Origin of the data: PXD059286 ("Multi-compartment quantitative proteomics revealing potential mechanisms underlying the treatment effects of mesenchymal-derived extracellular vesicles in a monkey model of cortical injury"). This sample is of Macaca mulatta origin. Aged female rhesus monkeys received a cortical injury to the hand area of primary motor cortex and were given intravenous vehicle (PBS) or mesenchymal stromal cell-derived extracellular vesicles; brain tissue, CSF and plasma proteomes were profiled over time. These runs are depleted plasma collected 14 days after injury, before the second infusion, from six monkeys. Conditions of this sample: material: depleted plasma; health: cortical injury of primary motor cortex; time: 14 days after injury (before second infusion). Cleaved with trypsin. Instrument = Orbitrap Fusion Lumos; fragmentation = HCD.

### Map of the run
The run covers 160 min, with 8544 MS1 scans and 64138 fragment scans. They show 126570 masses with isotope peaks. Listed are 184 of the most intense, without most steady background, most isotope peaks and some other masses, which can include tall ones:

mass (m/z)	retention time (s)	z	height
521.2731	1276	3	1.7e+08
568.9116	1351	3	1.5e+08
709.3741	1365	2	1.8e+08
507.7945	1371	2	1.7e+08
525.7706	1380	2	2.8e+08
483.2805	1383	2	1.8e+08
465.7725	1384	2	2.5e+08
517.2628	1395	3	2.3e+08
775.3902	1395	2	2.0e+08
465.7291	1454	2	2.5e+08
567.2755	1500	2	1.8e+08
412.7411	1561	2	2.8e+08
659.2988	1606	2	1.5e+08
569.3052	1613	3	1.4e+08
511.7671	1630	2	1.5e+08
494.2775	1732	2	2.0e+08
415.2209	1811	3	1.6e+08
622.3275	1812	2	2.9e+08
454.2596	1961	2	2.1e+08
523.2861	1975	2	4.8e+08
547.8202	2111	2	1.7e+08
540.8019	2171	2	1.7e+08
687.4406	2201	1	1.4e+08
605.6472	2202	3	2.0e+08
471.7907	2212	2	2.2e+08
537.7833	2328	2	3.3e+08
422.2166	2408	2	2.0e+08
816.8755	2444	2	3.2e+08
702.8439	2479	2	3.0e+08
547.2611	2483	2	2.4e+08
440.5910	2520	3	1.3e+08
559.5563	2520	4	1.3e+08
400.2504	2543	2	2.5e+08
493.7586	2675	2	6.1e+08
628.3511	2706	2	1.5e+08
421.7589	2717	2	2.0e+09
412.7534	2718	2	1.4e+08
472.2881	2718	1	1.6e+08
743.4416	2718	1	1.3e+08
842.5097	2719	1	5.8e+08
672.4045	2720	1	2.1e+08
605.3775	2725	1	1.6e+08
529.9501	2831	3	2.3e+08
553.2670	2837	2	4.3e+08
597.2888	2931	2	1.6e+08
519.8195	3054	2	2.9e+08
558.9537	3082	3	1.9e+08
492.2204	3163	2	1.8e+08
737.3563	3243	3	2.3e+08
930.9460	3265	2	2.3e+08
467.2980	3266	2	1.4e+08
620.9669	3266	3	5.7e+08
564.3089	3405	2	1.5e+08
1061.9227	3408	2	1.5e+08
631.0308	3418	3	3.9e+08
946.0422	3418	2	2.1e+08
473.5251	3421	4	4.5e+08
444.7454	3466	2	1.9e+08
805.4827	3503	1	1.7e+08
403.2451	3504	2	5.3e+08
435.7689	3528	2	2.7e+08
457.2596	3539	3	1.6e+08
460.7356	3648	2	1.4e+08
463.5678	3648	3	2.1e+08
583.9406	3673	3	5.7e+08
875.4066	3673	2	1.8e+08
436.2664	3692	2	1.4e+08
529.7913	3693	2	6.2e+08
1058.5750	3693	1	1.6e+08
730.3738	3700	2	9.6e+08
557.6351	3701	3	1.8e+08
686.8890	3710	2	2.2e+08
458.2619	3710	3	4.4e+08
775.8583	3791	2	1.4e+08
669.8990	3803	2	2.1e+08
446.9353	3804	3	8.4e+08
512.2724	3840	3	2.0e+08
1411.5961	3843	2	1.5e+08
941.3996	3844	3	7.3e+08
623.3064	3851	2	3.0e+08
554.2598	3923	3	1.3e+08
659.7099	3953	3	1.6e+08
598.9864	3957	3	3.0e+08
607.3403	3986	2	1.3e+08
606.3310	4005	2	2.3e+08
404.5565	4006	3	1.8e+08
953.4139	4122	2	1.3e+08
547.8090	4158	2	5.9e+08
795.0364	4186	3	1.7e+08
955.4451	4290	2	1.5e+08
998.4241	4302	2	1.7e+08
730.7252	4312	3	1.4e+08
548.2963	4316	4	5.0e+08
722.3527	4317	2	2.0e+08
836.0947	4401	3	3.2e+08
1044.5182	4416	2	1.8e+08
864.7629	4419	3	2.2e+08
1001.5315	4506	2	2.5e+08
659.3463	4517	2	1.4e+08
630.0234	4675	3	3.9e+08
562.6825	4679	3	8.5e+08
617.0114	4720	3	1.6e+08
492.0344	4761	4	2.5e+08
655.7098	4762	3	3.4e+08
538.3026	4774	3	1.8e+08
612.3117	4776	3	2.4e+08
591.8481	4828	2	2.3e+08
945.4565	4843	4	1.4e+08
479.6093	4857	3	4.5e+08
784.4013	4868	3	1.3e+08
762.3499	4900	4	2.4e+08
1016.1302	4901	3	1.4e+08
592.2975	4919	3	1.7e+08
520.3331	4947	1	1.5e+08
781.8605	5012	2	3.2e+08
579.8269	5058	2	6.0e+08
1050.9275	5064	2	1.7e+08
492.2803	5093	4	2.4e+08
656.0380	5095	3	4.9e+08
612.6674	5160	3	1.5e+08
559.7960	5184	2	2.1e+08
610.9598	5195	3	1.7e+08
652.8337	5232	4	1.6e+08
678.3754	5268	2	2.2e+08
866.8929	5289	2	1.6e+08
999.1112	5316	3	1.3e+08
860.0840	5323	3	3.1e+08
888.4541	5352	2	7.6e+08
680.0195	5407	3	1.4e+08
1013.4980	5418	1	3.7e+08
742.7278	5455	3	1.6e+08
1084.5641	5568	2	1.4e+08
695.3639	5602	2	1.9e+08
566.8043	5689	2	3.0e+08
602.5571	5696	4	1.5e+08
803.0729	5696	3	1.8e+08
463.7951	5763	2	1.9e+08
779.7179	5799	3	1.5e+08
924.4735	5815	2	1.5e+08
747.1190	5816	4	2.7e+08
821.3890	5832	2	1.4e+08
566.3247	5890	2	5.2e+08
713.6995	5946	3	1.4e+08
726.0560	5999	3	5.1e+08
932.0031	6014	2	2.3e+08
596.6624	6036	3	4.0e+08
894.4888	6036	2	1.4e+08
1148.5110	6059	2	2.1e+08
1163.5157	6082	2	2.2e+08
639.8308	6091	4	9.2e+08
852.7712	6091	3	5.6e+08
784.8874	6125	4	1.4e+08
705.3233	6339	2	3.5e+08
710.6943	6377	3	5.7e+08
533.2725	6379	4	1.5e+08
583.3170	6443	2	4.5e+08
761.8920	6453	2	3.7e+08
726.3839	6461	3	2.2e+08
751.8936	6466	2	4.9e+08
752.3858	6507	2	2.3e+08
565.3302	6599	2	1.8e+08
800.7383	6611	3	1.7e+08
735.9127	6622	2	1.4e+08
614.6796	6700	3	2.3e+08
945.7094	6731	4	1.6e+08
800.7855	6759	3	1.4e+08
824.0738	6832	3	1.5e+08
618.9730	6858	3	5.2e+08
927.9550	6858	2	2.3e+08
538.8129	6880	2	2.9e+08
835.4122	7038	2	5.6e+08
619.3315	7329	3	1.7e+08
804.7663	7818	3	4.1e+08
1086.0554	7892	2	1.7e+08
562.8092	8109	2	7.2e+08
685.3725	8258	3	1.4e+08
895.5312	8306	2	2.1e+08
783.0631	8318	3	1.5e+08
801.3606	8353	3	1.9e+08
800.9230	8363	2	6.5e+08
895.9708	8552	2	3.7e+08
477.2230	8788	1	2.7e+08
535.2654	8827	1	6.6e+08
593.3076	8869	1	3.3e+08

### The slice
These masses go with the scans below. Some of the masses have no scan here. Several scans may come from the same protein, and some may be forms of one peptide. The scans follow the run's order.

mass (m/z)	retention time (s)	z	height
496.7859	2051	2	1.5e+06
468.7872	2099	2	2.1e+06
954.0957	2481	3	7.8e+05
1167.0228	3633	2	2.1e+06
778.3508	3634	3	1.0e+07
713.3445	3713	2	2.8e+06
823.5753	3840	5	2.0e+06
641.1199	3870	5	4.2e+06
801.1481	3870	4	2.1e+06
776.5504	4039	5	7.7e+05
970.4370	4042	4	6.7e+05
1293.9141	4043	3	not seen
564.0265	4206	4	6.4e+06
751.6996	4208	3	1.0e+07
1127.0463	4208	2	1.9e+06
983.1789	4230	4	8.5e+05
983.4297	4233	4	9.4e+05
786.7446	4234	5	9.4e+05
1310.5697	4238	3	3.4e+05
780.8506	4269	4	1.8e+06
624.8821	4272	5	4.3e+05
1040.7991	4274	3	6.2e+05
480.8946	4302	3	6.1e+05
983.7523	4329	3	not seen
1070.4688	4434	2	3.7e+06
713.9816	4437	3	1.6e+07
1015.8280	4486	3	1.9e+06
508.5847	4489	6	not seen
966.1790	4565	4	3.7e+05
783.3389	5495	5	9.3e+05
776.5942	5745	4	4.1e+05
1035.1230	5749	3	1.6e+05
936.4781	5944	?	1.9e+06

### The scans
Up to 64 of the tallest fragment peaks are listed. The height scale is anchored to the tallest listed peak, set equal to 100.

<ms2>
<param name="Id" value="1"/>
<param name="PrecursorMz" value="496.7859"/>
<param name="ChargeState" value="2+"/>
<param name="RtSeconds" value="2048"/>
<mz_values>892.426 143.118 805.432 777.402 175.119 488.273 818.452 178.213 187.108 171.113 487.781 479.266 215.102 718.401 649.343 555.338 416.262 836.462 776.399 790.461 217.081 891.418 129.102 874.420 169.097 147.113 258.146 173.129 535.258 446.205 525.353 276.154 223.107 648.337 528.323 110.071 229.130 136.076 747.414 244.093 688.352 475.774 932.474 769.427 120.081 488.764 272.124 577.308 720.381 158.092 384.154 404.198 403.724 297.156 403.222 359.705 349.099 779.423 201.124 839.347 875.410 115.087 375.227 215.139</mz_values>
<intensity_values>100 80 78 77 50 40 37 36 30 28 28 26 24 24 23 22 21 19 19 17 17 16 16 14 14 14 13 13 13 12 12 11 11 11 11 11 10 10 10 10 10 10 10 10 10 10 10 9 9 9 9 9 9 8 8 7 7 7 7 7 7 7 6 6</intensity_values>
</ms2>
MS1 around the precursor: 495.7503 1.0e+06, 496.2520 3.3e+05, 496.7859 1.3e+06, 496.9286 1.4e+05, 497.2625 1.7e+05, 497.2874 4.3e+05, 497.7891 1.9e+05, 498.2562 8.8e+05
Peptide call: GLSYRGLAR
P(correct): 70%
Close rivals: none
Protein: Coagulation factor XII (F12, F7FY72), if the peptide is right
Ion assignments: 136.08 -> imm(Y) | 143.12 -> a2 | 158.09 -> y1-NH3 | 171.11 -> b2 | 175.12 -> y1 | 229.13 -> y2-NH3 | 258.15 -> b3 | 359.71 -> y6-NH3++ | 403.22 -> y7-NH3++ | 416.26 -> y4 | 487.78 -> prec-H2O++ | 488.27 -> prec-NH3++ | 555.34 -> y5-NH3 | 577.31 -> b5 | 718.40 -> y6-NH3 | 747.41 -> b7 | 790.46 -> a8 | 805.43 -> y7-NH3 | 818.45 -> b8
Further peaks fit a co-eluting peptide: VDGALC[+57.0215]VEK, charge 2, m/z 495.75; its peaks: 147.11 -> y1 | 215.10 -> b2 | 272.12 -> b3 | 276.15 -> y2 | 535.26 -> y4 | 648.34 -> y5 | 776.40 -> y7 | 891.42 -> y8

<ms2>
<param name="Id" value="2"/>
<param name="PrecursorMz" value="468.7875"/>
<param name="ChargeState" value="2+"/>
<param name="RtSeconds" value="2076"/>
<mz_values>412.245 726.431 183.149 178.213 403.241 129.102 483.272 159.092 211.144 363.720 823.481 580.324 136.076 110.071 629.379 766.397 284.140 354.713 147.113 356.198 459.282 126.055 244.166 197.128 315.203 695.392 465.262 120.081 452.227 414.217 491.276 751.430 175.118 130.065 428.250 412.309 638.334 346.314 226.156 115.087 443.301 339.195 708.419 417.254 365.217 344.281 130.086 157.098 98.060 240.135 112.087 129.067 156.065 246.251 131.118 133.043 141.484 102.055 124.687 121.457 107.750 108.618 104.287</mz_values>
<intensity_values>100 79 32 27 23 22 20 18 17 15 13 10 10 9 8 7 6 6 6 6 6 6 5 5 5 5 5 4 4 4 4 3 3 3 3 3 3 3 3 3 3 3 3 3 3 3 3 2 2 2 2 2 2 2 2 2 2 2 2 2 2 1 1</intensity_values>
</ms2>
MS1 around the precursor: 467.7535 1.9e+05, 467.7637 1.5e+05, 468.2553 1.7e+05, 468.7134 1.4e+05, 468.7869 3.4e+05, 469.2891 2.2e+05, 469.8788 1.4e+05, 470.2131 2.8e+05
Peptide call: IPPWKAPK
P(correct): 99%
Close rivals: none
Protein: Coagulation factor XII (F12, F7FY72)
Ion assignments: 129.10 -> y1-H2O | 130.09 -> y1-NH3 | 147.11 -> y1 | 159.09 -> imm(W) | 183.15 -> a2 | 211.14 -> b2 | 226.16 -> y2-H2O | 244.17 -> y2 | 284.14 -> int. PW | 315.20 -> y3 | 363.72 -> y6++ | 412.25 -> y7++ | 443.30 -> y4 | 483.27 -> int. PWKA | 580.32 -> int. PPWKA | 629.38 -> y5 | 726.43 -> y6 | 823.48 -> y7

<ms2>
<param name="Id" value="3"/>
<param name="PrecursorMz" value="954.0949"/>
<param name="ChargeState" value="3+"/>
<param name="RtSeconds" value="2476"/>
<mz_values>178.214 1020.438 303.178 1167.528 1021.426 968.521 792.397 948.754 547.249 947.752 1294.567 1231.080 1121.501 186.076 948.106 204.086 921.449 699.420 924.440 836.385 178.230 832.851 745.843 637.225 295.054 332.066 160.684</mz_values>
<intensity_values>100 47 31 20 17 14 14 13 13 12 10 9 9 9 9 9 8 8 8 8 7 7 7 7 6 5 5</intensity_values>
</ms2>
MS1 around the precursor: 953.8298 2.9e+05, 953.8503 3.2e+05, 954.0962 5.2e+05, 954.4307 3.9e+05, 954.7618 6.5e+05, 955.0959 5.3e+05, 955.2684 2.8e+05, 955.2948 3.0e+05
Peptide call: C[+57.0215]THKGRPGPQTWC[+57.0215]ATTPNFDEDQR picked at isotope +1
P(correct): 60%
Close rivals: none
Protein: Coagulation factor XII (F12, F7FY72), if the peptide is right
Ion assignments: 303.18 -> y2 | 547.25 -> y4 | 947.75 -> prec-H2O+++ | 1020.44 -> y8 | 1121.50 -> y9 | 1231.08 -> y21++

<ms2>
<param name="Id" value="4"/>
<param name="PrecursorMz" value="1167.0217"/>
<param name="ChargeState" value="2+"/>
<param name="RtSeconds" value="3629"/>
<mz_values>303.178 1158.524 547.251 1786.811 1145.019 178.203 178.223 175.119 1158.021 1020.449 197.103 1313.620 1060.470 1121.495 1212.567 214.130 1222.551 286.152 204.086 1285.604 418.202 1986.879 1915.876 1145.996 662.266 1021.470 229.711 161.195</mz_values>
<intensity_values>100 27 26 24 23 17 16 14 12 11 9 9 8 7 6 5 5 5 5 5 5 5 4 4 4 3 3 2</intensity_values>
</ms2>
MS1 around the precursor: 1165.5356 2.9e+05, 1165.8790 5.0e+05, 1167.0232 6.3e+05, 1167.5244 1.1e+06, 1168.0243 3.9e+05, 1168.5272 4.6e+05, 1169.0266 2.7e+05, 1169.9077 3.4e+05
Peptide call: GRPGPQTWC[+57.0215]ATTPNFDEDQR
P(correct): 90%
Close rivals: none
Protein: Coagulation factor XII (F12, F7FY72)
Ion assignments: 175.12 -> y1 | 197.10 -> b2-NH3 | 214.13 -> b2 | 286.15 -> y2-NH3 | 303.18 -> y2 | 418.20 -> y3 | 547.25 -> y4 | 662.27 -> y5 | 1020.45 -> y8 | 1060.47 -> y18++ | 1121.50 -> y9 | 1158.02 -> prec-H2O++ | 1158.52 -> prec-NH3++ | 1212.57 -> b11 | 1222.55 -> y10 | 1313.62 -> b12 | 1786.81 -> b16 | 1915.88 -> b17

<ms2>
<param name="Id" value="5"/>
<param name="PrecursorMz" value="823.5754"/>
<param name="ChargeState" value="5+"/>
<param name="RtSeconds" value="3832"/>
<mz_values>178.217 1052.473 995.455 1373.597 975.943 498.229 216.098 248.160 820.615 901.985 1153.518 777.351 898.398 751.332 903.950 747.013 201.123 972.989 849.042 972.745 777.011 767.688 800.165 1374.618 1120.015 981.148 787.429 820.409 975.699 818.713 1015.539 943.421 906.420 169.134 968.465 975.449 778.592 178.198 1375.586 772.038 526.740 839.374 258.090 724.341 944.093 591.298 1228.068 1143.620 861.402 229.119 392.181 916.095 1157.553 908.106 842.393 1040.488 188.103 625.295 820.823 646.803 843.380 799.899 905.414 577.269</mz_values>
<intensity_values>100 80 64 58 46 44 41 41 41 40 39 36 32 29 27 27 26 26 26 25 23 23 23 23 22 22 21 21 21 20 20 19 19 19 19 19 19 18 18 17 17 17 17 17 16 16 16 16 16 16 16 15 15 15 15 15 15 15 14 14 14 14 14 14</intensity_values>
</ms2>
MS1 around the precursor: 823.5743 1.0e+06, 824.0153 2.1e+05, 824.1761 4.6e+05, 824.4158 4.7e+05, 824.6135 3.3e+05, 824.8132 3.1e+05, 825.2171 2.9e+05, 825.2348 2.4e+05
Peptide call: TNPC[+57.0215]LHGGRC[+57.0215]LEVEGHRLC[+57.0215]HC[+57.0215]PVGYTGPFC[+57.0215]DLDTK picked at isotope +1
P(correct): 90%
Close rivals: none
Protein: Coagulation factor XII (F12, F7FY72)
Ion assignments: 188.10 -> a2 | 216.10 -> b2 | 248.16 -> y2 | 498.23 -> y8++ | 526.74 -> y9++ | 577.27 -> y10++ | 591.30 -> y5 | 751.33 -> y6 | 898.40 -> y7 | 975.45 -> b9-H2O | 995.46 -> y8 | 1052.47 -> y9 | 1153.52 -> b10 | 1373.60 -> y12

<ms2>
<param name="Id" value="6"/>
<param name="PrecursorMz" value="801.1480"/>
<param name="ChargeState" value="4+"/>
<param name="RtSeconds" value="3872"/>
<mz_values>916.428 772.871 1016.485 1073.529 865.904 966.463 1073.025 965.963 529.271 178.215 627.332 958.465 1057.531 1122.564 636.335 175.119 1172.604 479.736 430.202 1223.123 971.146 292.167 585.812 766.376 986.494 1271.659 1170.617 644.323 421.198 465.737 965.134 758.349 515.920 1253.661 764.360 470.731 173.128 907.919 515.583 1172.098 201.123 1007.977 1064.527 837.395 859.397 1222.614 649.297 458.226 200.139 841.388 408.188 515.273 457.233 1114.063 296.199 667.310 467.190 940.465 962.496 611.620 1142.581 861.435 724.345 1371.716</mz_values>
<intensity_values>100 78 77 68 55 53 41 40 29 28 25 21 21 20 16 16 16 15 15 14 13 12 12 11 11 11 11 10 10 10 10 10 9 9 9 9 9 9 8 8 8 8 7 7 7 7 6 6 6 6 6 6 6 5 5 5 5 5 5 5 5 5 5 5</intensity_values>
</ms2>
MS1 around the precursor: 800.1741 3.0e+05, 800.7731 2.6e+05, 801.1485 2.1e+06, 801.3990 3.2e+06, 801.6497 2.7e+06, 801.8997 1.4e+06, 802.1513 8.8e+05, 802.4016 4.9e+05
Peptide call: YKAEEHTVVLTVTGEPC[+57.0215]HFPFQYHRR
P(correct): 99%
Close rivals: none
Protein: Coagulation factor XII (F12, F7FY72)
Ion assignments: 173.13 -> int. TV-CO | 175.12 -> y1 | 200.14 -> int. KA | 201.12 -> int. TV | 292.17 -> b2 | 421.20 -> b7-H2O++ | 430.20 -> b7++ | 457.23 -> int. YHR | 458.23 -> int. KAEE | 467.19 -> int. AEEH | 470.73 -> b8-H2O++ | 479.74 -> b8++ | 515.58 -> y11+++ | 515.92 -> y11+++ isotope | 529.27 -> b9++ | 585.81 -> b10++ | 627.33 -> b11-H2O++ | 636.34 -> b11++ | 644.32 -> y9++ | 724.35 -> y10++ | 758.35 -> b6 | 764.36 -> y11-NH3++ | 772.87 -> y11++ | 837.40 -> y12++ | 841.39 -> b7-H2O | 859.40 -> b7 | 865.90 -> y13++ | 907.92 -> y14-NH3++ | 916.43 -> y14++ | 958.47 -> b8 | 965.96 -> y15++ | 966.46 -> y15++ isotope | 986.49 -> y7-NH3 | 1007.98 -> y16-NH3++ | 1016.49 -> y16++ | 1057.53 -> b9 | 1073.03 -> y17++ | 1073.53 -> y17++ isotope | 1122.56 -> y18++ | 1170.62 -> b10 | 1172.10 -> y19++ | 1172.60 -> y19++ isotope | 1222.61 -> y20++ | 1223.12 -> y20++ isotope | 1253.66 -> b11-H2O | 1271.66 -> b11

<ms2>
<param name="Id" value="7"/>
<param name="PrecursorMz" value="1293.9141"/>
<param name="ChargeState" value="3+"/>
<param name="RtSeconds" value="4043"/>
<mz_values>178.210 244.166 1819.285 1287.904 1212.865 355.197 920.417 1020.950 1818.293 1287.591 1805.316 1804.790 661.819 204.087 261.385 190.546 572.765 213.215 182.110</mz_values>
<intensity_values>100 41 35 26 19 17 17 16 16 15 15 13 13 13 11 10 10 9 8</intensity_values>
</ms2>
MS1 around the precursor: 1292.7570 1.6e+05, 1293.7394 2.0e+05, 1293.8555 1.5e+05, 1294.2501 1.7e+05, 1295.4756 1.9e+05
Peptide call: C[+57.0215]THKGRPGPQTWC[+57.0215]ATTPNFDEDQRWGYC[+57.0215]VEPK picked at isotope +1
P(correct): 60%
Close rivals: none
Protein: Coagulation factor XII (F12, F7FY72), if the peptide is right
Ion assignments: 244.17 -> y2 | 355.20 -> y3-H2O | 661.82 -> y10++ | 920.42 -> b16++ | 1287.59 -> prec-H2O+++ | 1287.90 -> prec-NH3+++ | 1818.29 -> b30++

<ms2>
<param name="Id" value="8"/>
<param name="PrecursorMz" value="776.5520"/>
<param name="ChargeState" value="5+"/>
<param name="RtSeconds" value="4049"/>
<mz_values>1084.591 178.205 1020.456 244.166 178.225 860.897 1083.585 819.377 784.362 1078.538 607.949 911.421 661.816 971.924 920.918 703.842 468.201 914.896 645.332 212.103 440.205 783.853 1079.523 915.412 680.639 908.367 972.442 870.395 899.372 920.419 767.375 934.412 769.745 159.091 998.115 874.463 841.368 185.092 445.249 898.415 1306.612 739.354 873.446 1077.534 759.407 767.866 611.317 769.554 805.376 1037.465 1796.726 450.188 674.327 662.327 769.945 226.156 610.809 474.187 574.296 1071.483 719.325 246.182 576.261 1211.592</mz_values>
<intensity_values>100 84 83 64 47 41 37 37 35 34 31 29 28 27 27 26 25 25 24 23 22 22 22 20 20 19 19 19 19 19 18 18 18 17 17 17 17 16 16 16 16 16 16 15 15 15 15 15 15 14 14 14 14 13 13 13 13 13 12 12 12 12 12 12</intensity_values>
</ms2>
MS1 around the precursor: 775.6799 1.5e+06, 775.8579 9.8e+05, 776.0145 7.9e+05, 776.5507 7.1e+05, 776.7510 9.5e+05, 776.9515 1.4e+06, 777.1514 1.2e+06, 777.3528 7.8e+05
Peptide call: C[+57.0215]THKGRPGPQTWC[+57.0215]ATTPNFDEDQRWGYC[+57.0215]VEPK
P(correct): 90%
Close rivals: none
Protein: Coagulation factor XII (F12, F7FY72)
Ion assignments: 159.09 -> imm(W) | 226.16 -> y2-H2O | 244.17 -> y2 | 610.81 -> b11++ | 661.82 -> y10++ | 680.64 -> y16+++ | 703.84 -> b12++ | 719.33 -> y11++ | 783.85 -> b13++ | 784.36 -> b13++ isotope | 819.38 -> b14++ | 841.37 -> y13++ | 860.90 -> b15-H2O++ | 911.42 -> b16-H2O++ | 914.90 -> y14++ | 920.42 -> b16++ | 920.92 -> b16++ isotope | 971.92 -> y15++ | 1020.46 -> y16++

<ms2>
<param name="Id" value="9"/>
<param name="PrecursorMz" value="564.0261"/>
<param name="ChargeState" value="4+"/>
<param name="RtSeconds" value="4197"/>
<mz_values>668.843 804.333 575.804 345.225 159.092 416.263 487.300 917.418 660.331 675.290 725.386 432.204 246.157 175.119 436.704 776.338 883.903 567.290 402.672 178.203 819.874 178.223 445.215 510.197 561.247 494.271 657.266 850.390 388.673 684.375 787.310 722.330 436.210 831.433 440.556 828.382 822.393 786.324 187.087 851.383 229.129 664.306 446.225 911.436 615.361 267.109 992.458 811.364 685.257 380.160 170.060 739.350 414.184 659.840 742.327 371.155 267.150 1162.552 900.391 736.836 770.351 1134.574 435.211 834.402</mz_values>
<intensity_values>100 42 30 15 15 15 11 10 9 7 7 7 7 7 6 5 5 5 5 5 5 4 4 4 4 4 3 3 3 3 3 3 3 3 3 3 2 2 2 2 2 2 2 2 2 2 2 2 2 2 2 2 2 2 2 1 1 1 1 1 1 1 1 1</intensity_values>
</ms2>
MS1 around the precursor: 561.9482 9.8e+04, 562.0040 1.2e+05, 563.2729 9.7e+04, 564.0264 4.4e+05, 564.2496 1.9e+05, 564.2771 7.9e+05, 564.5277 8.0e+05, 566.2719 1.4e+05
Peptide call: FFHENEIWYRSEQAAVAR
P(correct): 99%
Close rivals: none
Protein: Coagulation factor XII (F12, F7FY72)
Ion assignments: 159.09 -> imm(W) | 175.12 -> y1 | 229.13 -> y2-NH3 | 246.16 -> y2 | 267.11 -> int. HE | 267.15 -> a2 | 345.23 -> y3 | 402.67 -> b6++ | 416.26 -> y4 | 432.20 -> b3 | 487.30 -> y5 | 494.27 -> y9++ | 510.20 -> int. HENE | 561.25 -> b4 | 567.29 -> y10-NH3++ | 575.80 -> y10++ | 615.36 -> y6 | 659.84 -> y11-H2O++ | 660.33 -> y11-NH3++ | 668.84 -> y11++ | 675.29 -> b5 | 725.39 -> y12++ | 776.34 -> a6 | 786.32 -> b6-H2O | 787.31 -> b6-NH3 | 804.33 -> b6 | 811.36 -> b12-NH3++ | 819.87 -> b12++ | 831.43 -> y8 | 883.90 -> b13++ | 900.39 -> b7-NH3 | 917.42 -> b7

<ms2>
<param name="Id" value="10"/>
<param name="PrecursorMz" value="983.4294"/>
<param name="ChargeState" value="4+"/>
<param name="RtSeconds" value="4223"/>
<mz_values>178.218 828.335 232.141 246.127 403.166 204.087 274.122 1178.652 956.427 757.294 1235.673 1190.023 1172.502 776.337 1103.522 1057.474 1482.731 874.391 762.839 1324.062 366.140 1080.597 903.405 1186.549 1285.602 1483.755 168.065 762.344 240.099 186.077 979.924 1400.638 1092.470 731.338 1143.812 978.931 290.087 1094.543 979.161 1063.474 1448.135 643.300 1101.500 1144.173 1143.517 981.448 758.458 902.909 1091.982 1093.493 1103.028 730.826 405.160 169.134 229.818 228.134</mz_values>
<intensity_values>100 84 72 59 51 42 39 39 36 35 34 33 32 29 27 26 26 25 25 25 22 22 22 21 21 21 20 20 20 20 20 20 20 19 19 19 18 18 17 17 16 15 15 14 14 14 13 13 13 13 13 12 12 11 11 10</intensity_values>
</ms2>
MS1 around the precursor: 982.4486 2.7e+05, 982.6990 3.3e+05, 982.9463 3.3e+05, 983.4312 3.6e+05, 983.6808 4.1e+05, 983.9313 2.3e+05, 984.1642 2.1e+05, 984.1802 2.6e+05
Peptide call: C[+57.0215]LEVEGHRLC[+57.0215]HC[+57.0215]PVGYTGPFC[+57.0215]DLDTKASC[+57.0215]YDGR picked at isotope +1
P(correct): 99%
Close rivals: none
Protein: Coagulation factor XII (F12, F7FY72)
Ion assignments: 232.14 -> y2 | 246.13 -> a2 | 274.12 -> b2 | 403.17 -> b3 | 405.16 -> int. PFC[+57.0215] | 643.30 -> y11++ | 757.29 -> y6 | 776.34 -> b12++ | 828.34 -> y7 | 874.39 -> b14++ | 902.91 -> b15++ | 903.41 -> b15++ isotope | 956.43 -> y8 | 978.93 -> prec-NH3++++ | 1057.47 -> y9 | 1063.47 -> b18++ | 1094.54 -> b9 | 1172.50 -> y10 | 1190.02 -> y21++

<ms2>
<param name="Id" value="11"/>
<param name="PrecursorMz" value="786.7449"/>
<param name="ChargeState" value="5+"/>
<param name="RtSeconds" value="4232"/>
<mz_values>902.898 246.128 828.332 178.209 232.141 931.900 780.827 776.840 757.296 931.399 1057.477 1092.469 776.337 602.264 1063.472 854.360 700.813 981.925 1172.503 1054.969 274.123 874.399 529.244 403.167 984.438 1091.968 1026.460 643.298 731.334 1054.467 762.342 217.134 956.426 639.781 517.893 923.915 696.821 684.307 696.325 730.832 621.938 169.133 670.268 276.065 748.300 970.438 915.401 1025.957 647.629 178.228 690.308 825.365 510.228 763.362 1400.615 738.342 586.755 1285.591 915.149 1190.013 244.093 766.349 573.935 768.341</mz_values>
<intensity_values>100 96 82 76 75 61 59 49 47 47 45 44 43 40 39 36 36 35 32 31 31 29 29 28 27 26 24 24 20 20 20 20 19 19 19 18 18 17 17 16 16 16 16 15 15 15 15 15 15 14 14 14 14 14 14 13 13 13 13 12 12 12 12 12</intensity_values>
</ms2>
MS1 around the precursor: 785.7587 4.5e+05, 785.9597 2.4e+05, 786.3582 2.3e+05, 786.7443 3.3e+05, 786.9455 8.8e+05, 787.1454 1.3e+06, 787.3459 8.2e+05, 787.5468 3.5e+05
Peptide call: C[+57.0215]LEVEGHRLC[+57.0215]HC[+57.0215]PVGYTGPFC[+57.0215]DLDTKASC[+57.0215]YDGR
P(correct): 99%
Close rivals: none
Protein: Coagulation factor XII (F12, F7FY72)
Ion assignments: 232.14 -> y2 | 246.13 -> a2 | 274.12 -> b2 | 276.07 -> int. C[+57.0215]D | 403.17 -> b3 | 510.23 -> y4 | 517.89 -> b12+++ | 529.24 -> y9++ | 586.76 -> y10++ | 643.30 -> y11++ | 670.27 -> y5 | 690.31 -> b17+++ | 696.33 -> b11++ | 696.82 -> b11++ isotope | 700.81 -> y12++ | 748.30 -> int. PFC[+57.0215]DLD | 757.30 -> y6 | 776.34 -> b12++ | 776.84 -> b12++ isotope | 780.83 -> y13++ | 825.37 -> b7 | 828.33 -> y7 | 854.36 -> y14++ | 874.40 -> b14++ | 902.90 -> b15++ | 931.40 -> y16++ | 931.90 -> y16++ isotope | 956.43 -> y8 | 981.93 -> y17++ | 984.44 -> b16++ | 1025.96 -> b17-H2O++ | 1026.46 -> b17-NH3++ | 1054.47 -> b18-H2O++ | 1054.97 -> b18-NH3++ | 1057.48 -> y9 | 1063.47 -> b18++ | 1091.97 -> y19++ | 1092.47 -> y19++ isotope | 1172.50 -> y10 | 1190.01 -> y21++ | 1285.59 -> y11 | 1400.62 -> y12

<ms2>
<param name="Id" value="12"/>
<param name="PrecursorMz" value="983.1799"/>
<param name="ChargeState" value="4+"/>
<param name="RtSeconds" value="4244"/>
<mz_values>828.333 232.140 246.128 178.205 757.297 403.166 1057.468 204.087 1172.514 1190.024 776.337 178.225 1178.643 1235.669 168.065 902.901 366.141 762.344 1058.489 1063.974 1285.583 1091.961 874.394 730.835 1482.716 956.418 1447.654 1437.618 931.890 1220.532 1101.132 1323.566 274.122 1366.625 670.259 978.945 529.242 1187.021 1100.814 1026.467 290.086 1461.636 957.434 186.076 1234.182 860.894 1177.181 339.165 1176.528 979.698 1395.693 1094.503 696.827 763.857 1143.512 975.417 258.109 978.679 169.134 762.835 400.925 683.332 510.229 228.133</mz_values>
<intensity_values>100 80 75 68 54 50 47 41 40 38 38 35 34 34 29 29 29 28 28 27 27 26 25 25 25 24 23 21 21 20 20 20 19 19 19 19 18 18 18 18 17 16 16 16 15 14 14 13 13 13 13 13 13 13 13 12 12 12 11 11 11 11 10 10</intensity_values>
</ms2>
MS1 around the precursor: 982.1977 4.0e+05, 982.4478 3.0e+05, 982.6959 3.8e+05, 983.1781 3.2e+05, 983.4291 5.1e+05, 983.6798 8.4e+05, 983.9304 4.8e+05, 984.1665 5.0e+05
The same neutral mass as scan 11, at another charge and at about the same time. The peaks in common include scan 11's y7, y8, y9, y9++, y10, y11, y19++ and y21++.
Peptide call: C[+57.0215]LEVEGHRLC[+57.0215]HC[+57.0215]PVGYTGPFC[+57.0215]DLDTKASC[+57.0215]YDGR
P(correct): 90%
Close rivals: none
Protein: Coagulation factor XII (F12, F7FY72)
Ion assignments: 232.14 -> y2 | 246.13 -> a2 | 274.12 -> b2 | 403.17 -> b3 | 510.23 -> y4 | 529.24 -> y9++ | 670.26 -> y5 | 757.30 -> y6 | 776.34 -> b12++ | 828.33 -> y7 | 874.39 -> b14++ | 902.90 -> b15++ | 956.42 -> y8 | 975.42 -> b16-H2O++ | 978.68 -> prec-H2O++++ | 1026.47 -> b17-NH3++ | 1057.47 -> y9 | 1058.49 -> b27+++ | 1091.96 -> y19++ | 1143.51 -> y29+++ | 1172.51 -> y10 | 1176.53 -> y30+++ | 1190.02 -> y21++ | 1285.58 -> y11

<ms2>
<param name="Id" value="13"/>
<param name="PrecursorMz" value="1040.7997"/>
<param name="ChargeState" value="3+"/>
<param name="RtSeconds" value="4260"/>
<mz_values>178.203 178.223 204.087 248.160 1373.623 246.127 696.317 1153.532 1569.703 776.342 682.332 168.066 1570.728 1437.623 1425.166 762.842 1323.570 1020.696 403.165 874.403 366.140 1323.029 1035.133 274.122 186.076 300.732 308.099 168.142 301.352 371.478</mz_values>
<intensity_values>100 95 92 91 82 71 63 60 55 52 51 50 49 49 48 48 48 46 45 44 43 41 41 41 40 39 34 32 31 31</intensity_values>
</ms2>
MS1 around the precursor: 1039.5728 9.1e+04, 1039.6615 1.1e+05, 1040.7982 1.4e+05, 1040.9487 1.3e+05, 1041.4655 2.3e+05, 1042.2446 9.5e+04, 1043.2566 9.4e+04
Compared with scan 11, the neutral mass is about 809.31 Da lighter. Recurring here: that scan's b2, b3, b11++, b12++ and b14++. Moved by the same mass: that scan's y9 to 248.16 (y2 here).
Peptide call: C[+57.0215]LEVEGHRLC[+57.0215]HC[+57.0215]PVGYTGPFC[+57.0215]DLDTK
P(correct): 90%
Close rivals: none
Protein: Coagulation factor XII (F12, F7FY72)
Ion assignments: 246.13 -> a2 | 248.16 -> y2 | 274.12 -> b2 | 403.17 -> b3 | 696.32 -> b11++ | 776.34 -> b12++ | 874.40 -> b14++ | 1035.13 -> prec-NH3+++ | 1153.53 -> y10 | 1373.62 -> y12 | 1569.70 -> y14

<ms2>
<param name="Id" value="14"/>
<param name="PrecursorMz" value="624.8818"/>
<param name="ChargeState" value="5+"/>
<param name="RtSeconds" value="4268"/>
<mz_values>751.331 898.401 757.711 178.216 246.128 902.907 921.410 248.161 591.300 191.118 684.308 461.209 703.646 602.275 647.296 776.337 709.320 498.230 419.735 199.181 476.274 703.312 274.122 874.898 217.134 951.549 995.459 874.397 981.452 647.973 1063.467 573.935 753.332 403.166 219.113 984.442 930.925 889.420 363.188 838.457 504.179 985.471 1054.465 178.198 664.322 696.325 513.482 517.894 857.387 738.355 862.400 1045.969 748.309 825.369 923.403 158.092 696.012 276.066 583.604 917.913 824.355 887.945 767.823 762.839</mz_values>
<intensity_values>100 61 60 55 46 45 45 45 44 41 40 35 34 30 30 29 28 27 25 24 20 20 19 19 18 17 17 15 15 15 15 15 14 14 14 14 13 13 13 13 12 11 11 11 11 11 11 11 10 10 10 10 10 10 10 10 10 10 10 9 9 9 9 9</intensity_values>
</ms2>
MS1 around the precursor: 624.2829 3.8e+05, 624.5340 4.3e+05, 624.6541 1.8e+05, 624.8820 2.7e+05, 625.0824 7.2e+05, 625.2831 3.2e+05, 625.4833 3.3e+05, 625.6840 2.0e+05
The same neutral mass as scan 13, at another charge and at about the same time. Shared peaks include scan 13's b2, b3, b11++, b12++, b14++ and y2.
Peptide call: C[+57.0215]LEVEGHRLC[+57.0215]HC[+57.0215]PVGYTGPFC[+57.0215]DLDTK
P(correct): 99%
Close rivals: none
Protein: Coagulation factor XII (F12, F7FY72)
Ion assignments: 246.13 -> a2 | 248.16 -> y2 | 274.12 -> b2 | 276.07 -> int. C[+57.0215]D | 363.19 -> y3 | 403.17 -> b3 | 476.27 -> y4 | 498.23 -> y8++ | 504.18 -> int. C[+57.0215]DLD | 517.89 -> b12+++ | 591.30 -> y5 | 602.28 -> b15+++ | 696.33 -> b11++ | 709.32 -> b18+++ | 751.33 -> y6 | 767.82 -> b12-NH3++ | 776.34 -> b12++ | 825.37 -> b7 | 874.40 -> b14++ | 874.90 -> b14++ isotope | 898.40 -> y7 | 902.91 -> b15++ | 981.45 -> b8 | 984.44 -> b16++ | 995.46 -> y8 | 1054.47 -> b18-H2O++ | 1063.47 -> b18++

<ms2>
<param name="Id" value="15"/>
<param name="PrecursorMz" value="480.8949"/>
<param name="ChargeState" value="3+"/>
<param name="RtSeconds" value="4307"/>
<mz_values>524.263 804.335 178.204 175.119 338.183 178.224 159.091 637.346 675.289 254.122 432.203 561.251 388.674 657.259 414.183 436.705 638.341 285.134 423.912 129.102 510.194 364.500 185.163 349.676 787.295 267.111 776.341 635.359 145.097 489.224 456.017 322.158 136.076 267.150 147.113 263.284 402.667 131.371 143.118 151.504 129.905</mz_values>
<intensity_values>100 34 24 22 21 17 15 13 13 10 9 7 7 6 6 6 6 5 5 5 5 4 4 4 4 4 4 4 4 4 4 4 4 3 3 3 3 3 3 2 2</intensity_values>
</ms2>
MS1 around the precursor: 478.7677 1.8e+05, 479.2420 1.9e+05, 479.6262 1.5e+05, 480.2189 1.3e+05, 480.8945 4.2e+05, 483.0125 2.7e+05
Against scan 9, this peptide measures about 812.41 Da lighter. Shared peaks include scan 9's b3, b4, b5, b6, b6++ and y1.
Peptide call: FFHENEIWYR
P(correct): 99%
Close rivals: none
Protein: Coagulation factor XII (F12, F7FY72)
Ion assignments: 136.08 -> imm(Y) | 159.09 -> imm(W) | 175.12 -> y1 | 254.12 -> y3-NH3++ | 267.11 -> int. HE | 267.15 -> a2 | 285.13 -> int. FH | 338.18 -> y2 | 402.67 -> b6++ | 432.20 -> b3 | 510.19 -> int. HENE | 524.26 -> y3 | 561.25 -> b4 | 637.35 -> y4 | 675.29 -> b5 | 776.34 -> a6 | 787.30 -> b6-NH3 | 804.34 -> b6

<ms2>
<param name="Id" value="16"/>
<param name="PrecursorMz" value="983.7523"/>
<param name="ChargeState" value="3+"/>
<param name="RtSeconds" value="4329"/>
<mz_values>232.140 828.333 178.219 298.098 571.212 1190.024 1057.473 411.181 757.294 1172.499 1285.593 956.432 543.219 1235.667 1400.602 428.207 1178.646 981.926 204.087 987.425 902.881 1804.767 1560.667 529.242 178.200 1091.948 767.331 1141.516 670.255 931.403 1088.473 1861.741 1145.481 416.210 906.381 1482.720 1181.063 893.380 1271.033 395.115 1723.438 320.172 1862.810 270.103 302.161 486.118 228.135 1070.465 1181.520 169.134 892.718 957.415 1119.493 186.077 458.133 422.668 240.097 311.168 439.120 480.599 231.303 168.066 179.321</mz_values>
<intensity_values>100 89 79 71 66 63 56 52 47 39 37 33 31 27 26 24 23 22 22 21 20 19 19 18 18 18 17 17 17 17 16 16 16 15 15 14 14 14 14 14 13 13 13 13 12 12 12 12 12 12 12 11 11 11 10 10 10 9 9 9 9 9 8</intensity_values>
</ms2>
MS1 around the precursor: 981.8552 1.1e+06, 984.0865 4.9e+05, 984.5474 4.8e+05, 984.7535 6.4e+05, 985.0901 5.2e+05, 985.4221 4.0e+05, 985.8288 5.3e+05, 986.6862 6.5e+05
Relative to scan 11, this peptide measures about 980.45 Da lighter. Shared peaks include scan 11's y9++, y10, y11, y12, y16++, y17++, y19++ and y21++.
Peptide call: LC[+57.0215]HC[+57.0215]PVGYTGPFC[+57.0215]DLDTKASC[+57.0215]YDGR
P(correct): 99%
Close rivals: none
Protein: Coagulation factor XII (F12, F7FY72)
Ion assignments: 232.14 -> y2 | 270.10 -> int. C[+57.0215]H-CO | 298.10 -> int. C[+57.0215]H | 411.18 -> b3 | 529.24 -> y9++ | 543.22 -> a4 | 571.21 -> b4 | 670.26 -> y5 | 757.29 -> y6 | 767.33 -> b6 | 828.33 -> y7 | 892.72 -> y23+++ | 902.88 -> y15++ | 931.40 -> y16++ | 956.43 -> y8 | 981.93 -> y17++ | 987.43 -> b8 | 1057.47 -> y9 | 1070.47 -> b9-H2O | 1088.47 -> b9 | 1091.95 -> y19++ | 1141.52 -> y20++ | 1145.48 -> b10 | 1172.50 -> y10 | 1181.52 -> y21-NH3++ | 1190.02 -> y21++ | 1285.59 -> y11 | 1400.60 -> y12 | 1560.67 -> y13 | 1804.77 -> y15

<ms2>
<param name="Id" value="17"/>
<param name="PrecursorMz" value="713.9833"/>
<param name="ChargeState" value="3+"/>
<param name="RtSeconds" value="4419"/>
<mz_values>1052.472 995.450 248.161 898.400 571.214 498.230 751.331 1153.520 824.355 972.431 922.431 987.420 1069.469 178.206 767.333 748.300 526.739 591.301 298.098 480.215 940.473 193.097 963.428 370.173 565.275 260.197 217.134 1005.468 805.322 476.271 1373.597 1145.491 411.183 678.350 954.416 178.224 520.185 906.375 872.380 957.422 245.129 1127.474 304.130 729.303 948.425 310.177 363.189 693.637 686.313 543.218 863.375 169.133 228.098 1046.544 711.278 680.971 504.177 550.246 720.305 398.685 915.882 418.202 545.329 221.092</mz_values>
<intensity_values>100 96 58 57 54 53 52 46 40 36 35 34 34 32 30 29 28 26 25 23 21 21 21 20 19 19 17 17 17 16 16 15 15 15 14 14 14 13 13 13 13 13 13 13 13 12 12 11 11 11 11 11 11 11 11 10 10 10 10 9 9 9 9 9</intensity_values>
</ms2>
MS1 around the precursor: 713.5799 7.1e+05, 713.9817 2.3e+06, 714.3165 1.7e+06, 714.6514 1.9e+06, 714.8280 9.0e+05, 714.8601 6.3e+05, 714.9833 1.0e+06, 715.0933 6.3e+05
Relative to scan 16, this peptide measures about 809.31 Da lighter. Shared peaks include that scan's b3, b4, b6, b8 and b10. Moved by the same mass, divided by the ion's charge: that scan's y9 to 248.16 (y2 here), y10 to 363.19 (y3 here), y12 to 591.30 (y5 here), y15 to 995.45 (y8 here), y15++ to 498.23 (y8++ here).
Peptide call: LC[+57.0215]HC[+57.0215]PVGYTGPFC[+57.0215]DLDTK
P(correct): 99%
Close rivals: none
Protein: Coagulation factor XII (F12, F7FY72)
Ion assignments: 193.10 -> int. GY-CO | 217.13 -> int. PF-CO | 221.09 -> int. GY | 245.13 -> int. PF | 248.16 -> y2 | 298.10 -> int. C[+57.0215]H | 363.19 -> y3 | 411.18 -> b3 | 476.27 -> y4 | 498.23 -> y8++ | 504.18 -> int. C[+57.0215]DLD | 520.19 -> int. PFC[+57.0215]D | 526.74 -> y9++ | 543.22 -> a4 | 571.21 -> b4 | 591.30 -> y5 | 748.30 -> int. PFC[+57.0215]DLD | 751.33 -> y6 | 767.33 -> b6 | 824.36 -> b7 | 898.40 -> y7 | 987.42 -> b8 | 995.45 -> y8 | 1052.47 -> y9 | 1127.47 -> b10-H2O | 1145.49 -> b10 | 1153.52 -> y10 | 1373.60 -> y12

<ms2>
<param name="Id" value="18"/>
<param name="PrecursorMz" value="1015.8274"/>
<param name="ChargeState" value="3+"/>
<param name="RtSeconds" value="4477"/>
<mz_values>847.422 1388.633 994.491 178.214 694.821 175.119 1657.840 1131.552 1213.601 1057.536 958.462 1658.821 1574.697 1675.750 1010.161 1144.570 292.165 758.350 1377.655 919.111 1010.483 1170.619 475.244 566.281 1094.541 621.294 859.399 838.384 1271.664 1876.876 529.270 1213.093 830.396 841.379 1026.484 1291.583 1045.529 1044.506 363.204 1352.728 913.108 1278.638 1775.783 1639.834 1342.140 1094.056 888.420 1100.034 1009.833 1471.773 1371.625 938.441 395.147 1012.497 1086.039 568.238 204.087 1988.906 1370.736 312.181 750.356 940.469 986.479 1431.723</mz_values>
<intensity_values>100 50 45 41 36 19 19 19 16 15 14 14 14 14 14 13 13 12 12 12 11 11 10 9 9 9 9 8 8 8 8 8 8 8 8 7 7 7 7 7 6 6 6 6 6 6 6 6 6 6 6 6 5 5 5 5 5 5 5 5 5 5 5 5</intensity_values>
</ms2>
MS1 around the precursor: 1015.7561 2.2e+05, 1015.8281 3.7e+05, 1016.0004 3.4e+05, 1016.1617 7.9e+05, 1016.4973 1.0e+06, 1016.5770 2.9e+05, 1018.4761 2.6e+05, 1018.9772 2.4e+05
Against scan 6, this peptide measures about 156.10 Da lighter. Recurring here: scan 6's b6, b7, b8, b9, b9++, b10, b11 and y1. Moved by the same mass, divided by the ion's charge: that scan's y9++ to 566.28 (y8++ here), y11++ to 694.82 (y10++ here), y14++ to 838.38 (y13++ here), y16++ to 938.44 (y15++ here), y18++ to 1044.51 (y17++ here).
Peptide call: YKAEEHTVVLTVTGEPC[+57.0215]HFPFQYHR
P(correct): 99%
Close rivals: none
Protein: Coagulation factor XII (F12, F7FY72)
Ion assignments: 175.12 -> y1 | 292.17 -> b2 | 312.18 -> y2 | 363.20 -> b3 | 395.15 -> int. PC[+57.0215]H | 475.24 -> y3 | 529.27 -> b9++ | 566.28 -> y8++ | 621.29 -> b5 | 694.82 -> y10++ | 758.35 -> b6 | 830.40 -> y6-NH3 | 838.38 -> y13++ | 841.38 -> b7-H2O | 847.42 -> y6 | 859.40 -> b7 | 938.44 -> y15++ | 940.47 -> b8-H2O | 958.46 -> b8 | 986.48 -> y16-NH3++ | 994.49 -> y7 | 1009.83 -> prec-H2O+++ | 1010.16 -> prec-NH3+++ | 1026.48 -> b18++ | 1044.51 -> y17++ | 1057.54 -> b9 | 1094.06 -> y18++ | 1100.03 -> b19++ | 1131.55 -> y8 | 1144.57 -> y19++ | 1170.62 -> b10 | 1213.09 -> y20++ | 1213.60 -> y20++ isotope | 1271.66 -> b11 | 1291.58 -> y9 | 1342.14 -> y22++ | 1352.73 -> b12-H2O | 1370.74 -> b12 | 1371.63 -> y10-NH3 | 1377.66 -> y23++ | 1388.63 -> y10 | 1471.77 -> b13 | 1574.70 -> y12 | 1639.83 -> b15-H2O | 1657.84 -> b15 | 1675.75 -> y13

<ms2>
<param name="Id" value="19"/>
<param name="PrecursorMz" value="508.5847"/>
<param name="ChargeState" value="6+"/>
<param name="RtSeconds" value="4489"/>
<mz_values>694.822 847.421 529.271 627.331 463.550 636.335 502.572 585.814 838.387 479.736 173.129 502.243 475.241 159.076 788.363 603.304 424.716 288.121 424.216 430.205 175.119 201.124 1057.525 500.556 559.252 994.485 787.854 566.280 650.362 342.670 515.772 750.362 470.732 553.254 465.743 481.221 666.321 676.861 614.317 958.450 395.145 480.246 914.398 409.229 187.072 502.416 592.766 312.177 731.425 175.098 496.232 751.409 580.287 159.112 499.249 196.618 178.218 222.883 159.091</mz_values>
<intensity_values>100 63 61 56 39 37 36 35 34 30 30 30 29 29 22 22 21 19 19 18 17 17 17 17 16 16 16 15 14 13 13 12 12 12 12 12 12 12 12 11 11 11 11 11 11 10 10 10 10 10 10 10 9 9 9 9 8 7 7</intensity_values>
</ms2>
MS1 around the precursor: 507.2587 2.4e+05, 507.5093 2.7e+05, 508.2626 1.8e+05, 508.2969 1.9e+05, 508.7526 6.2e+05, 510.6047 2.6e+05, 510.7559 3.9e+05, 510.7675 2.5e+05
Peptide call: YKAEEHTVVLTVTGEPC[+57.0215]HFPFQYHR picked at isotope +1
P(correct): 99%
Close rivals: none
Protein: Coagulation factor XII (F12, F7FY72)
Ion assignments: 159.08 -> int. TG | 173.13 -> int. TV-CO | 175.12 -> y1 | 187.07 -> int. GE | 201.12 -> int. TV | 288.12 -> int. TGE | 312.18 -> y2 | 424.22 -> y6++ | 424.72 -> y6++ isotope | 430.21 -> b7++ | 463.55 -> y10+++ | 470.73 -> b8-H2O++ | 475.24 -> y3 | 479.74 -> b8++ | 529.27 -> b9++ | 559.25 -> y13+++ | 566.28 -> y8++ | 585.81 -> b10++ | 603.30 -> y4 | 627.33 -> b11-H2O++ | 636.34 -> b11++ | 676.86 -> b12-H2O++ | 694.82 -> y10++ | 750.36 -> y5 | 787.85 -> y12++ | 788.36 -> y12++ isotope | 838.39 -> y13++ | 847.42 -> y6 | 958.45 -> b8 | 994.49 -> y7 | 1057.53 -> b9

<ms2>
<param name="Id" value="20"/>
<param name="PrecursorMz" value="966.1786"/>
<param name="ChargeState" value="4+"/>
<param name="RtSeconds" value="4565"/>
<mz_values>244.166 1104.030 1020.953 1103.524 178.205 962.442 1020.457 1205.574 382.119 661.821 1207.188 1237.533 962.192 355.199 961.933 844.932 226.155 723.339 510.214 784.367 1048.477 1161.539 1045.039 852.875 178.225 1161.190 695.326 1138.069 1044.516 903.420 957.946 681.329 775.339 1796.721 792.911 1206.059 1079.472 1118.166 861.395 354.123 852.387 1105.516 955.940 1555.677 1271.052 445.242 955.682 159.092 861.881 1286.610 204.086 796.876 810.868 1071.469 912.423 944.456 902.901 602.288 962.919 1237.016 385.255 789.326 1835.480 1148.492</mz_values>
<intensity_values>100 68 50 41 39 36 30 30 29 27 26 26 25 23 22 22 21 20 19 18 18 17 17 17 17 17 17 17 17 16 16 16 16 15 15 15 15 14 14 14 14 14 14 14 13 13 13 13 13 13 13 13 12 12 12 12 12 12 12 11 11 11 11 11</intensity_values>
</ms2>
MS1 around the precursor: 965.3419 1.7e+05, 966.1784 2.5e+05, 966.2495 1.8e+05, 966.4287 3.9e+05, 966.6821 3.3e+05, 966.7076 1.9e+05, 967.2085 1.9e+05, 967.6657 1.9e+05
Peptide call: C[+39.9949]THKGRPGPQTWC[+57.0215]ATTPNFDEDQRWGYC[+57.0215]VEPK
P(correct): 40%
Close rivals: none
Protein: Coagulation factor XII (F12, F7FY72), if the peptide is right
Ion assignments: 159.09 -> imm(W) | 226.16 -> y2-H2O | 244.17 -> y2 | 354.12 -> a3 | 355.20 -> y3-H2O | 382.12 -> b3 | 510.21 -> b4 | 602.29 -> b11++ | 661.82 -> y10++ | 695.33 -> b12++ | 723.34 -> b6 | 775.34 -> b13++ | 810.87 -> b14++ | 852.39 -> y7 | 852.88 -> b15-NH3++ | 861.40 -> b15++ | 902.90 -> b16-H2O++ | 961.93 -> prec-NH3++++ | 962.19 -> prec-NH3++++ isotope | 962.44 -> prec-NH3++++ 2nd isotope | 962.92 -> y15-H2O++ | 1020.46 -> y16++ | 1020.95 -> y16++ isotope | 1118.17 -> y28+++ | 1148.49 -> b20++ | 1237.02 -> y20++

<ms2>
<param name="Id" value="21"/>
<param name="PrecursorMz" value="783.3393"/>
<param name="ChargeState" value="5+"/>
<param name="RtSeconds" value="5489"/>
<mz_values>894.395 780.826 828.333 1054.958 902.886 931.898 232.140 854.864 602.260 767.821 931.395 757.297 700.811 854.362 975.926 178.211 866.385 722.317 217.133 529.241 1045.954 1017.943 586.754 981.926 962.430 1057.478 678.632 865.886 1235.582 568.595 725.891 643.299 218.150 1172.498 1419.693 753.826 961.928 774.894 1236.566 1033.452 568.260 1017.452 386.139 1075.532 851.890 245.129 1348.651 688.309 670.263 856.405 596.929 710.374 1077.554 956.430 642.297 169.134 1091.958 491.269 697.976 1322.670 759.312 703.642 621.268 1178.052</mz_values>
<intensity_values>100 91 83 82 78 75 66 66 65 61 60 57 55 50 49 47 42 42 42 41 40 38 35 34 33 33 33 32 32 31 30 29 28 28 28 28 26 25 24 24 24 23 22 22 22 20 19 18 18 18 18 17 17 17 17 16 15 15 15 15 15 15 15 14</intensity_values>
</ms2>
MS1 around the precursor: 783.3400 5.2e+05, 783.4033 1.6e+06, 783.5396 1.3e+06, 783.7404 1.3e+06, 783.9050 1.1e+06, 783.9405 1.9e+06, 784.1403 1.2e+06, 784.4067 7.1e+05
Against scan 11, the neutral mass is about 17.03 Da lighter. Shared peaks include scan 11's y10++, y11++, y12++, y13++, y14++, y16++, y17++ and y19++. Shifted by that mass, divided by the ion's charge: scan 11's b3 to 386.14, b12++ to 767.82, b14++ to 865.89, b15++ to 894.40, b16++ to 975.93.
Peptide call: C[+39.9949]LEVEGHRLC[+57.0215]HC[+57.0215]PVGYTGPFC[+57.0215]DLDTKASC[+57.0215]YDGR
P(correct): 70%
Close rivals: none
Protein: Coagulation factor XII (F12, F7FY72), if the peptide is right
Ion assignments: 217.13 -> int. PF-CO | 232.14 -> y2 | 245.13 -> int. PF | 386.14 -> b3 | 529.24 -> y9++ | 586.75 -> y10++ | 602.26 -> y15+++ | 621.27 -> y16+++ | 643.30 -> y11++ | 670.26 -> y5 | 700.81 -> y12++ | 703.64 -> b18+++ | 757.30 -> y6 | 759.31 -> b12-NH3++ | 767.82 -> b12++ | 780.83 -> y13++ | 828.33 -> y7 | 854.36 -> y14++ | 854.86 -> y14++ isotope | 865.89 -> b14++ | 866.39 -> b14++ isotope | 894.40 -> b15++ | 902.89 -> y15++ | 931.40 -> y16++ | 931.90 -> y16++ isotope | 956.43 -> y8 | 975.93 -> b16++ | 981.93 -> y17++ | 1017.45 -> b17-H2O++ | 1017.94 -> b17-NH3++ | 1045.95 -> b18-H2O++ | 1054.96 -> b18++ | 1057.48 -> y9 | 1091.96 -> y19++ | 1172.50 -> y10

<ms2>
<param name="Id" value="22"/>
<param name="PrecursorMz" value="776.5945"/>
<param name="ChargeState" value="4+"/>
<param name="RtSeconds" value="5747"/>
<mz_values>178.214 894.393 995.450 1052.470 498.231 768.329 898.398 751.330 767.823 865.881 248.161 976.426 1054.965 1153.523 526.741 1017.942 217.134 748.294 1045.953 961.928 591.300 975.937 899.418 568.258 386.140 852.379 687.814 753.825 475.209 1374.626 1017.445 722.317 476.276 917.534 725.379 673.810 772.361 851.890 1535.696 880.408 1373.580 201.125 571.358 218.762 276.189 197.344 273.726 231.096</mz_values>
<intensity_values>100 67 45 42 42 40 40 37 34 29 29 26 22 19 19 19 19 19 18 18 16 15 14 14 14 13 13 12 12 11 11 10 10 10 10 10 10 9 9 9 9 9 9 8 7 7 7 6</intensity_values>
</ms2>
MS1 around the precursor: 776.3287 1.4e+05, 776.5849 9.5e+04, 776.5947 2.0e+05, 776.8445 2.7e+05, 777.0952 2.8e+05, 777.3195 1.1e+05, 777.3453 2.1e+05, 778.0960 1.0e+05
Relative to scan 14, the neutral mass is about 17.02 Da lighter. Recurring here: scan 14's y2, y4, y5, y6, y7, y8 and y8++. Moved by the same mass, divided by the ion's charge: that scan's b3 to 386.14, b11++ to 687.81, b12++ to 767.82, b14++ to 865.88, b15++ to 894.39.
Peptide call: C[+39.9949]LEVEGHRLC[+57.0215]HC[+57.0215]PVGYTGPFC[+57.0215]DLDTK
P(correct): 70%
Close rivals: none
Protein: Coagulation factor XII (F12, F7FY72), if the peptide is right
Ion assignments: 248.16 -> y2 | 386.14 -> b3 | 476.28 -> y4 | 498.23 -> y8++ | 526.74 -> y9++ | 568.26 -> y10-H2O++ | 591.30 -> y5 | 687.81 -> b11++ | 748.29 -> int. PFC[+57.0215]DLD | 751.33 -> y6 | 767.82 -> b12++ | 768.33 -> b12++ isotope | 865.88 -> b14++ | 894.39 -> b15++ | 898.40 -> y7 | 975.94 -> b16++ | 995.45 -> y8 | 1017.45 -> b17-H2O++ | 1017.94 -> b17-NH3++ | 1045.95 -> b18-H2O++ | 1052.47 -> y9 | 1054.97 -> b18++ | 1153.52 -> y10 | 1374.63 -> b11

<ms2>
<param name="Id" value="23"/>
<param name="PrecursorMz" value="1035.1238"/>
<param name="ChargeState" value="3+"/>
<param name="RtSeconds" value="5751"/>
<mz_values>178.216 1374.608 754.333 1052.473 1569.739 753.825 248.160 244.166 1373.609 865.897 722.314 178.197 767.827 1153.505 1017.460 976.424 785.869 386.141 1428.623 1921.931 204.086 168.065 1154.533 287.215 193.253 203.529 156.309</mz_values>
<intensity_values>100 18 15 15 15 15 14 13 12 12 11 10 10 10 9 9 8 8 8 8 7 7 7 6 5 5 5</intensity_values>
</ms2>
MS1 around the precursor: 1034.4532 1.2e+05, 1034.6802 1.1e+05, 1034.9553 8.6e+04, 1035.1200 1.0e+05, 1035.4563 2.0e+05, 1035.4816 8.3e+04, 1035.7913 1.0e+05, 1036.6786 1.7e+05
Peptide call: C[+39.9949]LEVEGHRLC[+57.0215]HC[+57.0215]PVGYTGPFC[+57.0215]DLDTK
P(correct): 40%
Close rivals: none
Protein: Coagulation factor XII (F12, F7FY72), if the peptide is right
Ion assignments: 248.16 -> y2 | 386.14 -> b3 | 767.83 -> b12++ | 865.90 -> b14++ | 1017.46 -> b17-H2O++ | 1052.47 -> y9 | 1153.51 -> y10 | 1373.61 -> y12 | 1374.61 -> b11 | 1428.62 -> b24++ | 1569.74 -> y14

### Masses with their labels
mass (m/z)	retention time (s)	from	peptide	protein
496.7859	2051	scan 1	GLSYRGLAR (uncertain)	F12, if the peptide is right
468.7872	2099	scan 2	IPPWKAPK	F12
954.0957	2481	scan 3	C[+57.0215]THKGRPGPQTWC[+57.0215]ATTPNFDEDQR picked at isotope +1 (uncertain)	F12, if the peptide is right
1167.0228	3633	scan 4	GRPGPQTWC[+57.0215]ATTPNFDEDQR	F12
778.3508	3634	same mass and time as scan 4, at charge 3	GRPGPQTWC[+57.0215]ATTPNFDEDQR	F12
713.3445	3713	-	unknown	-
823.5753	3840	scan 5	TNPC[+57.0215]LHGGRC[+57.0215]LEVEGHRLC[+57.0215]HC[+57.0215]PVGYTGPFC[+57.0215]DLDTK picked at isotope +1	F12
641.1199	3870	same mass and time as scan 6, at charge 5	YKAEEHTVVLTVTGEPC[+57.0215]HFPFQYHRR	F12
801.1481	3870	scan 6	YKAEEHTVVLTVTGEPC[+57.0215]HFPFQYHRR	F12
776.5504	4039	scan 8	C[+57.0215]THKGRPGPQTWC[+57.0215]ATTPNFDEDQRWGYC[+57.0215]VEPK	F12
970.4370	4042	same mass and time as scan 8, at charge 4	C[+57.0215]THKGRPGPQTWC[+57.0215]ATTPNFDEDQRWGYC[+57.0215]VEPK	F12
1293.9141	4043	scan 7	C[+57.0215]THKGRPGPQTWC[+57.0215]ATTPNFDEDQRWGYC[+57.0215]VEPK picked at isotope +1 (uncertain)	F12, if the peptide is right
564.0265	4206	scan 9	FFHENEIWYRSEQAAVAR	F12
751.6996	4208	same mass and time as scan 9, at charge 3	FFHENEIWYRSEQAAVAR	F12
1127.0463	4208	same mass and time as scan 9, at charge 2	FFHENEIWYRSEQAAVAR	F12
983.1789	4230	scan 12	C[+57.0215]LEVEGHRLC[+57.0215]HC[+57.0215]PVGYTGPFC[+57.0215]DLDTKASC[+57.0215]YDGR	F12
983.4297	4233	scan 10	C[+57.0215]LEVEGHRLC[+57.0215]HC[+57.0215]PVGYTGPFC[+57.0215]DLDTKASC[+57.0215]YDGR picked at isotope +1	F12
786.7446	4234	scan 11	C[+57.0215]LEVEGHRLC[+57.0215]HC[+57.0215]PVGYTGPFC[+57.0215]DLDTKASC[+57.0215]YDGR	F12
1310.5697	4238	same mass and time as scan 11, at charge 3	C[+57.0215]LEVEGHRLC[+57.0215]HC[+57.0215]PVGYTGPFC[+57.0215]DLDTKASC[+57.0215]YDGR	F12
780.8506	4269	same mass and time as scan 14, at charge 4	C[+57.0215]LEVEGHRLC[+57.0215]HC[+57.0215]PVGYTGPFC[+57.0215]DLDTK	F12
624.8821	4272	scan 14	C[+57.0215]LEVEGHRLC[+57.0215]HC[+57.0215]PVGYTGPFC[+57.0215]DLDTK	F12
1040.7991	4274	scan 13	C[+57.0215]LEVEGHRLC[+57.0215]HC[+57.0215]PVGYTGPFC[+57.0215]DLDTK	F12
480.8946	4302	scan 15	FFHENEIWYR	F12
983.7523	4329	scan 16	LC[+57.0215]HC[+57.0215]PVGYTGPFC[+57.0215]DLDTKASC[+57.0215]YDGR	F12
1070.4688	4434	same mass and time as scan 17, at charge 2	LC[+57.0215]HC[+57.0215]PVGYTGPFC[+57.0215]DLDTK	F12
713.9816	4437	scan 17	LC[+57.0215]HC[+57.0215]PVGYTGPFC[+57.0215]DLDTK	F12
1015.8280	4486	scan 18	YKAEEHTVVLTVTGEPC[+57.0215]HFPFQYHR	F12
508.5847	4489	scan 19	YKAEEHTVVLTVTGEPC[+57.0215]HFPFQYHR picked at isotope +1	F12
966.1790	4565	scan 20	C[+39.9949]THKGRPGPQTWC[+57.0215]ATTPNFDEDQRWGYC[+57.0215]VEPK (only a guess)	F12, if the peptide is right
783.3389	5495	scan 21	C[+39.9949]LEVEGHRLC[+57.0215]HC[+57.0215]PVGYTGPFC[+57.0215]DLDTKASC[+57.0215]YDGR (uncertain)	F12, if the peptide is right
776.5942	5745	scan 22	C[+39.9949]LEVEGHRLC[+57.0215]HC[+57.0215]PVGYTGPFC[+57.0215]DLDTK (uncertain)	F12, if the peptide is right
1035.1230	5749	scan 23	C[+39.9949]LEVEGHRLC[+57.0215]HC[+57.0215]PVGYTGPFC[+57.0215]DLDTK (only a guess)	F12, if the peptide is right
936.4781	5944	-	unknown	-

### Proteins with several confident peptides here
- Scans 2, 4, 5, 6, 8, 9, 10, 11, 12, 13, 14, 15, 16, 17, 18 and 19: 12 peptides of Coagulation factor XII (F12, F7FY72). These scans cover residues 20-27, 31-56, 61-92, 143-160 and 180-221 of its 615 residues. Scans 1, 3, 7, 20, 21, 22 and 23 may belong here too.